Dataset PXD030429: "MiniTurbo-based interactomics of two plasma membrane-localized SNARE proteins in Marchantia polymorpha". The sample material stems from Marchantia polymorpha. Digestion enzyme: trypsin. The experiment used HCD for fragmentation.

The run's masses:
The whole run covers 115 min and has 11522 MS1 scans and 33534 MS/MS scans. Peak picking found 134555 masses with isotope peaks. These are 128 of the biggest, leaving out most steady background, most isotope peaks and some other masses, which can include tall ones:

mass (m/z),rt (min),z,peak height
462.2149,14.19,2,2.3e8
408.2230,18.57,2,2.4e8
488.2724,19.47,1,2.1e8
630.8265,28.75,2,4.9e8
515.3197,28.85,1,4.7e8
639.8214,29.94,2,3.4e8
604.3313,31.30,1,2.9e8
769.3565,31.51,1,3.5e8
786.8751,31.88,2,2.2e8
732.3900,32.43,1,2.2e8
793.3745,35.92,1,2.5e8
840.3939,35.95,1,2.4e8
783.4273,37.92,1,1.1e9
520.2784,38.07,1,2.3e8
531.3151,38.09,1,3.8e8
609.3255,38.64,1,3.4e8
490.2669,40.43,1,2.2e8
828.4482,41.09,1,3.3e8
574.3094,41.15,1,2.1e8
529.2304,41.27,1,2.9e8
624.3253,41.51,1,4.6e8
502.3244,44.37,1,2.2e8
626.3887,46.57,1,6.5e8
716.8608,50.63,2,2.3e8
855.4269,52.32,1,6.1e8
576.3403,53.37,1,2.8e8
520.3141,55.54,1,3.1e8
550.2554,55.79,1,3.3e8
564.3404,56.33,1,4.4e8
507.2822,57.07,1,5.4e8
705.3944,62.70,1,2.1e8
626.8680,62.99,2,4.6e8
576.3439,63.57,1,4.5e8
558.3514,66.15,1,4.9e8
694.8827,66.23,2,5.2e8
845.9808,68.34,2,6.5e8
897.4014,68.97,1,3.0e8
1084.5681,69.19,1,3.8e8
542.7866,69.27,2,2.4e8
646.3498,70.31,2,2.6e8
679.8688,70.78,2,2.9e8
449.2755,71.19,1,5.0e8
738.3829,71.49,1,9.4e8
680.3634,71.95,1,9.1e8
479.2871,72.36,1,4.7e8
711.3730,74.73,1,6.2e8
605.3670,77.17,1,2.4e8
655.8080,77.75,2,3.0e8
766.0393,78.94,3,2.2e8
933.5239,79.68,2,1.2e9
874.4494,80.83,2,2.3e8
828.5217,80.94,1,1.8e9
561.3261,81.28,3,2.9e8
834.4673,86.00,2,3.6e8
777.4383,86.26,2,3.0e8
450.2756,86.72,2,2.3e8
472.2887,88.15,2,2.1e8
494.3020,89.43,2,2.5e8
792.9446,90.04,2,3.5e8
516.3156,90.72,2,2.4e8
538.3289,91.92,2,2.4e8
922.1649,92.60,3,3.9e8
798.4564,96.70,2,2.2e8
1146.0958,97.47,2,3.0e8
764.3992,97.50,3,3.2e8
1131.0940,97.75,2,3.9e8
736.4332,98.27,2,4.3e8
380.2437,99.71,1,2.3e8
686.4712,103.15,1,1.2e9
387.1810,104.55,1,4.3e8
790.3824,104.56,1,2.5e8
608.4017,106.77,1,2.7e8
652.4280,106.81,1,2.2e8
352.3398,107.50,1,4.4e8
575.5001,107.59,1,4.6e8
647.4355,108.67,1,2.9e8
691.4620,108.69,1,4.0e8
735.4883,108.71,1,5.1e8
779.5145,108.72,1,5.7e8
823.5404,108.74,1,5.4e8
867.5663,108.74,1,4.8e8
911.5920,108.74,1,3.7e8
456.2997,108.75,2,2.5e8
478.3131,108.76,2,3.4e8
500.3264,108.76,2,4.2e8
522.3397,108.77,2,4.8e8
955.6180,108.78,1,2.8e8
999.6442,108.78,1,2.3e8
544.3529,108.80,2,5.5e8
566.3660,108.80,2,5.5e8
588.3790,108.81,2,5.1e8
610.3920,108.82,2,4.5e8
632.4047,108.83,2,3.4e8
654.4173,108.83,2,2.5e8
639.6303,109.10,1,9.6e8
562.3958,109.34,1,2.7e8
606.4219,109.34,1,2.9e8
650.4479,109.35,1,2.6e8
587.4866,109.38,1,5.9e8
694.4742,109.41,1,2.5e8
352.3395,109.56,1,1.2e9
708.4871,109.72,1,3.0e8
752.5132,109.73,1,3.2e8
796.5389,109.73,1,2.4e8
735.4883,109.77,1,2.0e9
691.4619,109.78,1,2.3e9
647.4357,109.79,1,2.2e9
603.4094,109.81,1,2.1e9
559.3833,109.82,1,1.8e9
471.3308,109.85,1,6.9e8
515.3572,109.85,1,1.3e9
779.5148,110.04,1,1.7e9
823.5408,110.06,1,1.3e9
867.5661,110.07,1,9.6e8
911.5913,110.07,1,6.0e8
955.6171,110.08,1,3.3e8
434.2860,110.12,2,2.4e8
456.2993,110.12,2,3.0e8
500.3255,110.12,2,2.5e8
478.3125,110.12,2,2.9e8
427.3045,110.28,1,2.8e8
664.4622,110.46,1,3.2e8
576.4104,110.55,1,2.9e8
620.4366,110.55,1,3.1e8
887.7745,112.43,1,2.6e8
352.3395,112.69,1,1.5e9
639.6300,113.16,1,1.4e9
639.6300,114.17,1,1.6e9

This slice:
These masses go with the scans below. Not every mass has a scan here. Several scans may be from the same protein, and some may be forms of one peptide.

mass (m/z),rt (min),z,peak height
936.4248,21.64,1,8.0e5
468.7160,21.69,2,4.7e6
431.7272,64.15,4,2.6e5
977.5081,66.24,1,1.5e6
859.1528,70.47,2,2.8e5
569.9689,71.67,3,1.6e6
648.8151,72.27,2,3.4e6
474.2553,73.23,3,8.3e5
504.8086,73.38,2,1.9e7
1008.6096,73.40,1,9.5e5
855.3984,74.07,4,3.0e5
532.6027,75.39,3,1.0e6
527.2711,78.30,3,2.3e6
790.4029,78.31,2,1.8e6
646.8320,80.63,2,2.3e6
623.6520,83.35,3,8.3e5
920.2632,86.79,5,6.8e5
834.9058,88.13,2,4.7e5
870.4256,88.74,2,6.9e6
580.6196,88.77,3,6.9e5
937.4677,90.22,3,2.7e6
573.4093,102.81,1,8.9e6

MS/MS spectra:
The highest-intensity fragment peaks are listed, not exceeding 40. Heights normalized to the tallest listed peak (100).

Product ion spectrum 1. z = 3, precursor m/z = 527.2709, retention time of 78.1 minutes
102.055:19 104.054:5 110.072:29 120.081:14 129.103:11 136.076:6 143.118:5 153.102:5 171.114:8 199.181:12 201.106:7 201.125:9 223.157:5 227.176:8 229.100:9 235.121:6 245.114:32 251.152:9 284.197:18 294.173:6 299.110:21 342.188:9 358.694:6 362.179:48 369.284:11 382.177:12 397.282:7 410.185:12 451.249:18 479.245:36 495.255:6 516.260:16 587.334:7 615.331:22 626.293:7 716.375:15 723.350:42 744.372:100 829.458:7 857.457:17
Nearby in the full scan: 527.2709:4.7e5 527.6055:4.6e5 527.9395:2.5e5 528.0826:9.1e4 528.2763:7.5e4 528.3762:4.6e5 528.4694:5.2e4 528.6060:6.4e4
Peak labels: y2 at 245.114 | y3 at 382.177 | y4 at 495.255 | y5 at 626.293 | y6 at 723.350 | y6^2 at 362.179 | b4 at 516.260 | b5 at 615.331 | b6 at 744.372 | b7 at 857.457 | y12-NH3^2 at 716.375 | a5 at 587.334 | a7 at 829.458 | internal PM-CO at 201.106 | internal LH-CO at 223.157 | internal PM at 229.100 | internal HP at 235.121 | internal LH at 251.152 | internal LPM at 342.188 | internal PMLH at 479.245 | immonium E at 102.055 | immonium M at 104.054 | immonium H at 110.072
First choice: MREVVELPMLHPE, confident, 99%

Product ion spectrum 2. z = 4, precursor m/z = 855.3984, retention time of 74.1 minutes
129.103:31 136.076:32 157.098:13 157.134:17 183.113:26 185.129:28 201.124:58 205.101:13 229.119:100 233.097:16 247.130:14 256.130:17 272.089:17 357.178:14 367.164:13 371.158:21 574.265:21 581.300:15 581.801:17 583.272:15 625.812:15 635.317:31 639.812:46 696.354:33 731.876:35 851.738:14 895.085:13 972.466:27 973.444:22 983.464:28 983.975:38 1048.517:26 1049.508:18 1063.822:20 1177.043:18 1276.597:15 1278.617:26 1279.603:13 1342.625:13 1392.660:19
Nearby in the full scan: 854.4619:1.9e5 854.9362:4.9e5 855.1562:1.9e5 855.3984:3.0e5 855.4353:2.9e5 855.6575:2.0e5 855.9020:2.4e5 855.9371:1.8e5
Peak labels: y9 at 1048.517 | y10^2 at 581.300 | y20^2 at 1177.043 | y22^3 at 851.738 | y23^2 at 1342.625 | y28^3 at 1063.822 | b2 at 229.119 | y1-H2O at 129.103 | a2 at 201.124 | immonium Y at 136.076 | y10^2 M+1 at 581.801
First choice: IDSSVTMMTVEEKPDVTYN(+0.98)DIGGC(+57.02)KEQIEK via the M+1 peak, likely, 75%; alternatively IDSSVTMMTVEEKPDVTYNDIGGC(+57.02)KEQIEK via the M+2 peak, unlikely, 10%

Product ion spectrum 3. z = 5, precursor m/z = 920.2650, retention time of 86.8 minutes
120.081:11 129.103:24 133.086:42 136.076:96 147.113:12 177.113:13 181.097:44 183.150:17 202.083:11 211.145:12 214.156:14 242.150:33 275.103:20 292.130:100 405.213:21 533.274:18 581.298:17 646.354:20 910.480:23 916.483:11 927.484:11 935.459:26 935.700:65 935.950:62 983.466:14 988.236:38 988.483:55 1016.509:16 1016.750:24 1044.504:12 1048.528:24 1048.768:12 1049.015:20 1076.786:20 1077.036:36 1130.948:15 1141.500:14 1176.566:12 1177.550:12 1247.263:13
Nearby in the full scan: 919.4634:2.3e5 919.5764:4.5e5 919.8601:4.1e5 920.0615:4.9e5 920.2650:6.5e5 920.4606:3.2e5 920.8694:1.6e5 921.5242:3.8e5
Peak labels: y1 at 147.113 | y9 at 1048.528 | y10^2 at 581.298 | y17^2 at 983.466 | y20^2 at 1176.566 | b2 at 292.130 | b3 at 405.213 | b4 at 533.274 | b5 at 646.354 | y1-H2O at 129.103 | b2-NH3 at 275.103 | immonium Y at 136.076
First choice: YQIQIPLPPKIDSSVTMMTVEEKPDVTYNDIGGC(+57.02)KEQIEK via the M+3 peak, possible, 60%

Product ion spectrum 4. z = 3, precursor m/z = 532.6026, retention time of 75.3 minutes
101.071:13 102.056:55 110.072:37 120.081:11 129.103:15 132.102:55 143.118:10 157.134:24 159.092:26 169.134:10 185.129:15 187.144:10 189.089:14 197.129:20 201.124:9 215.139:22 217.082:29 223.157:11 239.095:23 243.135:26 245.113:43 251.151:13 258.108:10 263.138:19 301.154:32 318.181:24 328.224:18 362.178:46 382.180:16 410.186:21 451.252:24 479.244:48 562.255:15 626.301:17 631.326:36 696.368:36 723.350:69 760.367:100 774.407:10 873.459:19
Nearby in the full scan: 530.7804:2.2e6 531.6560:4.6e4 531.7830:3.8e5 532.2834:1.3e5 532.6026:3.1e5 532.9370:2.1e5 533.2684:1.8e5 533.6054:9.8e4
Compared with scan 1, the neutral mass is about 16.00 Da heavier. Recurring here: scan 1's y2, y3, y5, y6 and y6^2. Shifted by that mass: that scan's b5 to 631.326, b6 to 760.367, b7 to 873.459.
Peak labels: y2 at 245.113 | y3 at 382.180 | y5 at 626.301 | y6 at 723.350 | y6^2 at 362.178 | b5 at 631.326 | b6 at 760.367 | b7 at 873.459 | b6-CH4SO at 696.368 | internal PMLH at 479.244 | immonium E at 102.056 | immonium H at 110.072
First choice: M(+15.99)REVVELPMLHPE, confident, 99%

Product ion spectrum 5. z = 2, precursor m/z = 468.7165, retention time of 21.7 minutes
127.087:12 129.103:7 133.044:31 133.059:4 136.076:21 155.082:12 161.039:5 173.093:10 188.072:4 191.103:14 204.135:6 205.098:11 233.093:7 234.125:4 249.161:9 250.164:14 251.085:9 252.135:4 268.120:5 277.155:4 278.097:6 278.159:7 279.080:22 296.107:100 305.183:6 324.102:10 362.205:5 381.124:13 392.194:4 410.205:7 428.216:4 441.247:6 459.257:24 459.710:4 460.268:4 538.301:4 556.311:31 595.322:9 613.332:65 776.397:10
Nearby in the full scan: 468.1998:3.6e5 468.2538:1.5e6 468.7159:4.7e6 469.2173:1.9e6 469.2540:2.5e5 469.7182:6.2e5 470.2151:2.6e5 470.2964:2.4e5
Peak labels: y2 at 204.135 | y3 at 305.183 | y4 at 362.205 | y5 at 459.257 | y6 at 556.311 | y7 at 613.332 | y8 at 776.397 | b2 at 324.102 | b3 at 381.124 | y1-H2O at 129.103 | y4-NH3^2 at 173.093 | y5-H2O at 441.247 | y6-H2O at 538.301 | y7-H2O at 595.322 | a1 at 133.044 | a2 at 296.107 | prec-H2O^2 at 459.710 | internal GP-CO at 127.087 | internal GP at 155.082 | internal GPP at 252.135 | internal PPGTG at 410.205 | immonium Y at 136.076
First choice: C(+57.02)YGPPGTGK, confident, 99%

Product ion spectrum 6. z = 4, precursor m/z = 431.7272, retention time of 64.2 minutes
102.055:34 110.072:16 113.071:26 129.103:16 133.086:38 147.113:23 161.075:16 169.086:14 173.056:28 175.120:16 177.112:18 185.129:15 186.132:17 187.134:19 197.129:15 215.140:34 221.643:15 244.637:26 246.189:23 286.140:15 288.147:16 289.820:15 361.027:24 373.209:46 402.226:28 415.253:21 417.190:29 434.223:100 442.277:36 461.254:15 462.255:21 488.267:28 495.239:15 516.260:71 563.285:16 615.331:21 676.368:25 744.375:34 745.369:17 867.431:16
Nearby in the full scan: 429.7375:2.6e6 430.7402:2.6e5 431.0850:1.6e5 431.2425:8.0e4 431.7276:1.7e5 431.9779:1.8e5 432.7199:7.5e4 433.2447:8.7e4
Relative to scan 1, this peptide measures about 144.09 Da heavier. The peaks in common include that scan's b4, b5 and b6. Shifted by that mass, divided by the ion's charge: scan 1's y6 to 867.431 (y7 here), y6^2 to 434.223 (y7^2 here).
Peak labels: y1 at 147.113 | y3 at 373.209 | y7 at 867.431 | y7^2 at 434.223 | y7^3 at 289.820 | b2 at 288.147 | b3 at 417.190 | b4 at 516.260 | b5 at 615.331 | b6 at 744.375 | y1-H2O at 129.103 | y7-CH4SO^2 at 402.226 | a4 at 488.267 | internal PM(+15.99)LH at 495.239 | immonium E at 102.055 | immonium H at 110.072
First choice: MREVVELPM(+15.99)LHPEK, confident, 99%

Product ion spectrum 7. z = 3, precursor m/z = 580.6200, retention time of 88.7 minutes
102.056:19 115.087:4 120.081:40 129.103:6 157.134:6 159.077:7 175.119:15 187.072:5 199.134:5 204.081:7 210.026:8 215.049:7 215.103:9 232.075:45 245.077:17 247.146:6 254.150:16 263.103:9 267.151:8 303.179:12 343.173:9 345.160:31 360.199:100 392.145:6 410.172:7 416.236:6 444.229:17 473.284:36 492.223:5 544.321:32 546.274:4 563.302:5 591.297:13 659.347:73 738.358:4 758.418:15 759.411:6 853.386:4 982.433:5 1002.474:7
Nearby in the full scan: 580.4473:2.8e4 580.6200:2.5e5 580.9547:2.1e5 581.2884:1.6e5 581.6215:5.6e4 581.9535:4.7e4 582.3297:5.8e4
Peak labels: y1 at 175.119 | y3 at 303.179 | y4 at 360.199 | y5 at 473.284 | y6 at 544.321 | y7 at 659.347 | y8 at 758.418 | b2 at 232.075 | b3 at 345.160 | b4 at 444.229 | b5 at 591.297 | b6 at 738.358 | b7 at 853.386 | b8 at 982.433 | y4-NH3 at 343.173 | a2 at 204.081 | a4 at 416.236 | a5 at 563.302 | internal DA-CO at 159.077 | internal DA at 187.072 | internal VD at 215.103 | internal DE at 245.077 | internal VF at 247.146 | internal FD at 263.103 | internal FDE at 392.145 | internal FFD at 410.172 | immonium E at 102.056 | immonium F at 120.081
First choice: AC(+57.02)IVFFDEVDAIGGAR, confident, 99%

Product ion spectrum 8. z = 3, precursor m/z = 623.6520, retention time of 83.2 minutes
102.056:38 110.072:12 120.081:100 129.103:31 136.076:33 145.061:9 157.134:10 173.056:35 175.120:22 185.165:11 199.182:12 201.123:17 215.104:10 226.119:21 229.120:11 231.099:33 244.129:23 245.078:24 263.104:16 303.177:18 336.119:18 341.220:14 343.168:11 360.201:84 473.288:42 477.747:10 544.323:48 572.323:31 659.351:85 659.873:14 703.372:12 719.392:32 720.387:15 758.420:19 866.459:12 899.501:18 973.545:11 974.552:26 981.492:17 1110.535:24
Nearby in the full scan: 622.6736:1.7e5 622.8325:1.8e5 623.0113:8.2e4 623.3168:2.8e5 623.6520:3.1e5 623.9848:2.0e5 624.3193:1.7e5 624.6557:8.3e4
Peak labels: y1 at 175.120 | y3 at 303.177 | y4 at 360.201 | y5 at 473.288 | y6 at 544.323 | y7 at 659.351 | y8 at 758.420 | b5 at 572.323 | b6 at 719.392 | b7 at 866.459 | b8 at 981.492 | b9 at 1110.535 | internal EV-CO at 201.123 | internal VD at 215.104 | internal EV at 229.120 | internal DE at 245.078 | internal FD at 263.104 | immonium E at 102.056 | immonium F at 120.081
First choice: KAC(+57.02)IVFFDEVDAIGGAR via the M+1 peak, confident, 99%

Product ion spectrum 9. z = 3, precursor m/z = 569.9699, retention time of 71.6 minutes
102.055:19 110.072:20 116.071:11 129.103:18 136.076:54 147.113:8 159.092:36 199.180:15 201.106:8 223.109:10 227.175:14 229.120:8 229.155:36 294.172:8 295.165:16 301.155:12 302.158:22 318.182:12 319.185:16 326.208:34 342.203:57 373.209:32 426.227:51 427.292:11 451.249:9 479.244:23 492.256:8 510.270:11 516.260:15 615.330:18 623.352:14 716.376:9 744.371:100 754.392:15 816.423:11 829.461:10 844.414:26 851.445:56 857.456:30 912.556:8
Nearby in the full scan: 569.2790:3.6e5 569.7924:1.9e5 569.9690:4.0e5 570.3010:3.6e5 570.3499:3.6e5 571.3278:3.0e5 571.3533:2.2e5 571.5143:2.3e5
Compared with scan 6, this peptide measures about 15.99 Da lighter. Shared peaks include scan 6's b4, b5, b6, y1 and y3. Shifted by that mass, divided by the ion's charge: that scan's y7 to 851.445, y7^2 to 426.227.
Peak labels: y1 at 147.113 | y3 at 373.209 | y4 at 510.270 | y5 at 623.352 | y6 at 754.392 | y7 at 851.445 | y7^2 at 426.227 | b4 at 516.260 | b5 at 615.330 | b6 at 744.371 | b7 at 857.456 | y1-H2O at 129.103 | y4-H2O at 492.256 | a6 at 716.376 | a7 at 829.461 | internal EV at 229.120 | internal VEL at 342.203 | internal PMLH at 479.244 | immonium E at 102.055 | immonium H at 110.072
First choice: MREVVELPMLHPEK, confident, 99%

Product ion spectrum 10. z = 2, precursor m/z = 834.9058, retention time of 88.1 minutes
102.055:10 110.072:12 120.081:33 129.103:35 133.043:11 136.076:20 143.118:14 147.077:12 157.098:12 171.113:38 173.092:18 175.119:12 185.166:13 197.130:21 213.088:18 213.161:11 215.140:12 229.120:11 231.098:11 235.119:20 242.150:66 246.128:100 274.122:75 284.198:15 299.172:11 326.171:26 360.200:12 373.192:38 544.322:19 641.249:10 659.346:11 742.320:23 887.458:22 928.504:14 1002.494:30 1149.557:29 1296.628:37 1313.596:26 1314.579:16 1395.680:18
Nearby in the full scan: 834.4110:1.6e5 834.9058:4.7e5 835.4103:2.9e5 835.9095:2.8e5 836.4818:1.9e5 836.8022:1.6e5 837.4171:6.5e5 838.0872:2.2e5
Compared with scan 7, this peptide measures about 71.04 Da lighter. Recurring here: that scan's y1, y4, y6 and y7. Shifted by that mass: scan 7's b3 to 274.122 (b2 here), b4 to 373.192 (b3 here).
Peak labels: y1 at 175.119 | y4 at 360.200 | y6 at 544.322 | y7 at 659.346 | y9 at 887.458 | y10 at 1002.494 | y11 at 1149.557 | y12 at 1296.628 | y13 at 1395.680 | b2 at 274.122 | b3 at 373.192 | a1 at 133.043 | a2 at 246.128 | internal IG-CO at 143.118 | internal IG at 171.113 | internal IV-CO at 185.166 | internal IV at 213.161 | internal EV at 229.120 | internal AIG at 242.150 | internal AIGG at 299.172 | immonium E at 102.055 | immonium F at 120.081
First choice: C(+57.02)IVFFDEVDAIGGAR, confident, 99%

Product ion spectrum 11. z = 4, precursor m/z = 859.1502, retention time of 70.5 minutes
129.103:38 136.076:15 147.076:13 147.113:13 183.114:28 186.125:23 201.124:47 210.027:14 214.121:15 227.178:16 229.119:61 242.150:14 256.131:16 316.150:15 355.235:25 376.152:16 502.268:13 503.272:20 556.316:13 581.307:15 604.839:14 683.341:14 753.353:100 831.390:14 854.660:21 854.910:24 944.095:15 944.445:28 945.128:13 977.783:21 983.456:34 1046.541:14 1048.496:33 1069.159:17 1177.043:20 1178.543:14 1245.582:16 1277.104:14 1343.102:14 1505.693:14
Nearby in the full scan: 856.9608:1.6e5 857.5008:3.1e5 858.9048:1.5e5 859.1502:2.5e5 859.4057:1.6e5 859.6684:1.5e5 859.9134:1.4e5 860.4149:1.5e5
Peak labels: y1 at 147.113 | y9 at 1048.496 | y10^2 at 581.307 | y20^2 at 1177.043 | y22^2 at 1277.104 | y24^3 at 944.445 | y28^3 at 1069.159 | b2 at 229.119 | b3 at 316.150 | y1-H2O at 129.103 | a2 at 201.124 | prec-H2O^4 at 854.660 | immonium Y at 136.076 | prec-H2O^4 M+1 at 854.910
First choice: IDSSVTMM(+15.99)TVEEKPDVTYN(+0.98)DIGGC(+57.02)KEQIEK, unlikely, 30%; alternatively IDSSVTM(+15.99)MTVEEKPDVTYN(+0.98)DIGGC(+57.02)KEQIEK, unlikely, 30%; alternatively IDSSVTM(+15.99)MTVEEKPDVTYNDIGGC(+57.02)KEQIEK via the M+1 peak, unlikely, 5%

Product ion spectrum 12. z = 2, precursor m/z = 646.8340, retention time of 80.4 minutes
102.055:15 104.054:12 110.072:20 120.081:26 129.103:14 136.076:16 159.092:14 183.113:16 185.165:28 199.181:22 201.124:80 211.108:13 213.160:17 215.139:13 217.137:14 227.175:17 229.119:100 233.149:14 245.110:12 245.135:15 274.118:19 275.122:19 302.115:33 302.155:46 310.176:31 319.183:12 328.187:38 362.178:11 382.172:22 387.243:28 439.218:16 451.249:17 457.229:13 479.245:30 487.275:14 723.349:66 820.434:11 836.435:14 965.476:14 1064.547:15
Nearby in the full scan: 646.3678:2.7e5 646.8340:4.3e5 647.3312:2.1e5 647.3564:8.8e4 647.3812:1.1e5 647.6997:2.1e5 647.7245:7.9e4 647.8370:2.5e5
Against scan 1, this peptide measures about 287.14 Da lighter. Shared peaks include that scan's y2, y3, y6 and y6^2. Moved by the same mass: that scan's b4 to 229.119 (b2 here), b5 to 328.187 (b3 here), b6 to 457.229 (b4 here).
Peak labels: y2 at 245.110 | y3 at 382.172 | y6 at 723.349 | y6^2 at 362.178 | y7 at 836.435 | y8 at 965.476 | y9 at 1064.547 | b2 at 229.119 | b3 at 328.187 | b4 at 457.229 | b2-H2O at 211.108 | b3-H2O at 310.176 | b4-H2O at 439.218 | a1 at 102.055 | a2 at 201.124 | internal PMLH at 479.245 | immonium M at 104.054 | immonium H at 110.072
First choice: EVVELPMLHPE, confident, 99%

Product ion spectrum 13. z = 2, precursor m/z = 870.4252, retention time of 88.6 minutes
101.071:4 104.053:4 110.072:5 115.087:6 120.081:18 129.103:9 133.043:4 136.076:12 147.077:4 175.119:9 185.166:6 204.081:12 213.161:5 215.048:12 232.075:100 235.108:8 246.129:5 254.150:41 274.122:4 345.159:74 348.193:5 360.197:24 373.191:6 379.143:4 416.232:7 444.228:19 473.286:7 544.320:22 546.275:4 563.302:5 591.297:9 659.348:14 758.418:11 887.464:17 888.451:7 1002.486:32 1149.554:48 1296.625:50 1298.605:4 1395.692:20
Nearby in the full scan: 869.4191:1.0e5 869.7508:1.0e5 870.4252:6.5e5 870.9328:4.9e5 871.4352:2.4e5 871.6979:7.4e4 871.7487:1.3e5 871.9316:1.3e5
Same neutral mass as scan 7, in a different charge state and at about the same time. The peaks in common include that scan's b4, b5, y1, y4, y5, y6, y7 and y8.
Peak labels: y1 at 175.119 | y4 at 360.197 | y5 at 473.286 | y6 at 544.320 | y7 at 659.348 | y8 at 758.418 | y9 at 887.464 | y10 at 1002.486 | y11 at 1149.554 | y12 at 1296.625 | y13 at 1395.692 | b2 at 232.075 | b3 at 345.159 | b4 at 444.228 | b5 at 591.297 | a2 at 204.081 | a4 at 416.232 | a5 at 563.302 | internal IV-CO at 185.166 | internal IV at 213.161 | internal C(+57.02)I-CO at 246.129 | internal C(+57.02)I at 274.122 | internal C(+57.02)IV at 373.191 | immonium F at 120.081 | immonium C(cam) at 133.043
First choice: AC(+57.02)IVFFDEVDAIGGAR, confident, 99%

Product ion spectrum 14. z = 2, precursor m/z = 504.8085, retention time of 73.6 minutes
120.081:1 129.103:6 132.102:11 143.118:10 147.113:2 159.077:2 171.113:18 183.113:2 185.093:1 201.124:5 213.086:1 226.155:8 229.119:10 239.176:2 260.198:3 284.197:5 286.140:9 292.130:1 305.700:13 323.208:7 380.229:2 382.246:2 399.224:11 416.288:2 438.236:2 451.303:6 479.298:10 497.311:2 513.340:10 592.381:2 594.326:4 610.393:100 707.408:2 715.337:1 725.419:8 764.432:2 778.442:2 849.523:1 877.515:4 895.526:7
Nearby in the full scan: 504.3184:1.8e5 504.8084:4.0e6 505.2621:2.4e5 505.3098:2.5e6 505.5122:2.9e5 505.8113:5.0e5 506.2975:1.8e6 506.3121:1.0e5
Peak labels: y1 at 132.102 | y4 at 416.288 | y5 at 513.340 | y6 at 610.393 | y6^2 at 305.700 | y7 at 725.419 | y9 at 895.526 | b2 at 171.113 | b3 at 284.197 | b4 at 399.224 | b8 at 778.442 | b9 at 877.515 | y7-H2O at 707.408 | a2 at 143.118 | a9 at 849.523 | internal DP-CO at 185.093 | internal ID-CO at 201.124 | internal DP at 213.086 | internal PK at 226.155 | internal ID at 229.119 | internal GID at 286.140 | internal PPK at 323.208 | internal PPKG at 380.229 | internal PKGV at 382.246 | internal DPPK at 438.236 | internal PPKGV at 479.298
First choice: LGIDPPKGVL, confident, 99%

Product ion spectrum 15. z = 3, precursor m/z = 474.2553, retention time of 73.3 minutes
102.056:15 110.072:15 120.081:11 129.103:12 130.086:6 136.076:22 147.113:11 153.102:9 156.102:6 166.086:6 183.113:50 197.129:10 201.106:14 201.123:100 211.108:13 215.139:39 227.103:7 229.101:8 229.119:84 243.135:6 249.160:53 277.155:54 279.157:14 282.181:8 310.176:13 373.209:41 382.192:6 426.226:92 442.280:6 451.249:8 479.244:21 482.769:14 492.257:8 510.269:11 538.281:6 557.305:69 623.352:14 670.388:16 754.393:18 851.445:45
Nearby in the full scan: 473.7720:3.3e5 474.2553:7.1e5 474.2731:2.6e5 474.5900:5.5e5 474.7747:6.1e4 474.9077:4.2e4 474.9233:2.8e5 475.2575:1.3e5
Relative to scan 12, the neutral mass is about 128.09 Da heavier. Recurring here: that scan's b2. Shifted by that mass, divided by the ion's charge: scan 12's y2 to 373.209 (y3 here), y3 to 510.269 (y4 here), y6 to 851.445 (y7 here), y6^2 to 426.226 (y7^2 here).
Peak labels: y1 at 147.113 | y3 at 373.209 | y4 at 510.269 | y5 at 623.352 | y6 at 754.393 | y7 at 851.445 | y7^2 at 426.226 | y8^2 at 482.769 | b2 at 229.119 | y1-H2O at 129.103 | y1-NH3 at 130.086 | y4-H2O at 492.257 | y9-H2O^2 at 538.281 | b2-H2O at 211.108 | b3-H2O at 310.176 | a1 at 102.056 | a2 at 201.123 | internal PM-CO at 201.106 | internal EL-CO at 215.139 | internal PE at 227.103 | internal PM at 229.101 | internal EL at 243.135 | internal MLH at 382.192 | internal PMLH at 479.244 | immonium H at 110.072
First choice: EVVELPMLHPEK, confident, 99%

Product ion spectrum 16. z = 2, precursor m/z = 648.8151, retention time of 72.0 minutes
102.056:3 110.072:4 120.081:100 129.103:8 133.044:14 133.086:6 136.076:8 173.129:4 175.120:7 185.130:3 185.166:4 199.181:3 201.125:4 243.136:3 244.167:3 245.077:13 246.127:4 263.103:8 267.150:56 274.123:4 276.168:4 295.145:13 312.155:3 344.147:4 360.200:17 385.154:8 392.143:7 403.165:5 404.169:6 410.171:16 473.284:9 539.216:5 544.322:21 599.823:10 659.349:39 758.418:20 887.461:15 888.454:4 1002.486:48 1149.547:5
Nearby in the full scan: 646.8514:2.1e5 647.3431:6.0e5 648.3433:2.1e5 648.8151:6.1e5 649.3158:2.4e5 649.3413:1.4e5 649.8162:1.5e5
Against scan 10, the neutral mass is about 372.18 Da lighter. Recurring here: scan 10's y1, y4, y6, y7, y9, y10 and y11.
Peak labels: y1 at 175.120 | y4 at 360.200 | y5 at 473.284 | y6 at 544.322 | y7 at 659.349 | y8 at 758.418 | y9 at 887.461 | y10 at 1002.486 | y11 at 1149.547 | b2 at 295.145 | b3 at 410.171 | b4 at 539.216 | a2 at 267.150 | internal AI at 185.130 | internal DE at 245.077 | internal FD at 263.103 | internal DEV at 344.147 | internal FDE at 392.143 | immonium E at 102.056 | immonium F at 120.081
First choice: FFDEVDAIGGAR, confident, 99%

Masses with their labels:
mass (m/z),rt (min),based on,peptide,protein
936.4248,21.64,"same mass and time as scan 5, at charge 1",C(+57.02)YGPPGTGK,AAA+ ATPase domain-containing protein (A0A176W1N3)
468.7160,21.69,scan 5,C(+57.02)YGPPGTGK,AAA+ ATPase domain-containing protein (A0A176W1N3)
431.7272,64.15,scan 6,MREVVELPM(+15.99)LHPEK,AAA+ ATPase domain-containing protein (A0A176W1N3)
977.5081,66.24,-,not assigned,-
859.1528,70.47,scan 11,IDSSVTMM(+15.99)TVEEKPDVTYN(+0.98)DIGGC(+57.02)KEQIEK (only a guess),"AAA+ ATPase domain-containing protein (A0A176W1N3), if the peptide is right"
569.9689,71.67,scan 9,MREVVELPMLHPEK,AAA+ ATPase domain-containing protein (A0A176W1N3)
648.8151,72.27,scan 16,FFDEVDAIGGAR,AAA+ ATPase domain-containing protein (A0A176W1N3)
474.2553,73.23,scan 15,EVVELPMLHPEK,AAA+ ATPase domain-containing protein (A0A176W1N3)
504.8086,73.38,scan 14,LGIDPPKGVL,AAA+ ATPase domain-containing protein (A0A176W1N3)
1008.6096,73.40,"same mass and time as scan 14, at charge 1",LGIDPPKGVL,AAA+ ATPase domain-containing protein (A0A176W1N3)
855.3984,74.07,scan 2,IDSSVTMMTVEEKPDVTYN(+0.98)DIGGC(+57.02)KEQIEK via the M+1 peak (uncertain),AAA+ ATPase domain-containing protein (A0A176W1N3)
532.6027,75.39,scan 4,M(+15.99)REVVELPMLHPE,AAA+ ATPase domain-containing protein (A0A176W1N3)
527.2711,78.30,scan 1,MREVVELPMLHPE,AAA+ ATPase domain-containing protein (A0A176W1N3)
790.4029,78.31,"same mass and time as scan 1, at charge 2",MREVVELPMLHPE,AAA+ ATPase domain-containing protein (A0A176W1N3)
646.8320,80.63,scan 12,EVVELPMLHPE,AAA+ ATPase domain-containing protein (A0A176W1N3)
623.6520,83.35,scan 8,KAC(+57.02)IVFFDEVDAIGGAR via the M+1 peak,AAA+ ATPase domain-containing protein (A0A176W1N3)
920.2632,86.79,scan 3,YQIQIPLPPKIDSSVTMMTVEEKPDVTYNDIGGC(+57.02)KEQIEK via the M+3 peak (uncertain),"AAA+ ATPase domain-containing protein (A0A176W1N3), if the peptide is right"
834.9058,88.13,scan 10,C(+57.02)IVFFDEVDAIGGAR,AAA+ ATPase domain-containing protein (A0A176W1N3)
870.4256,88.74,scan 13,AC(+57.02)IVFFDEVDAIGGAR,AAA+ ATPase domain-containing protein (A0A176W1N3)
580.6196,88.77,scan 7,AC(+57.02)IVFFDEVDAIGGAR,AAA+ ATPase domain-containing protein (A0A176W1N3)
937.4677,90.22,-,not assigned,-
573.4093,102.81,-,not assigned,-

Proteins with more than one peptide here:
- Scans 1, 2, 4, 5, 6, 7, 8, 9, 10, 12, 13, 14, 15 and 16: 11 peptides of AAA+ ATPase domain-containing protein (AXG93_4324s1190, A0A176W1N3). These scans cover residues 150-193, 197-215 and 261-277 of its 426 residues. Scans 3 and 11 may belong here too.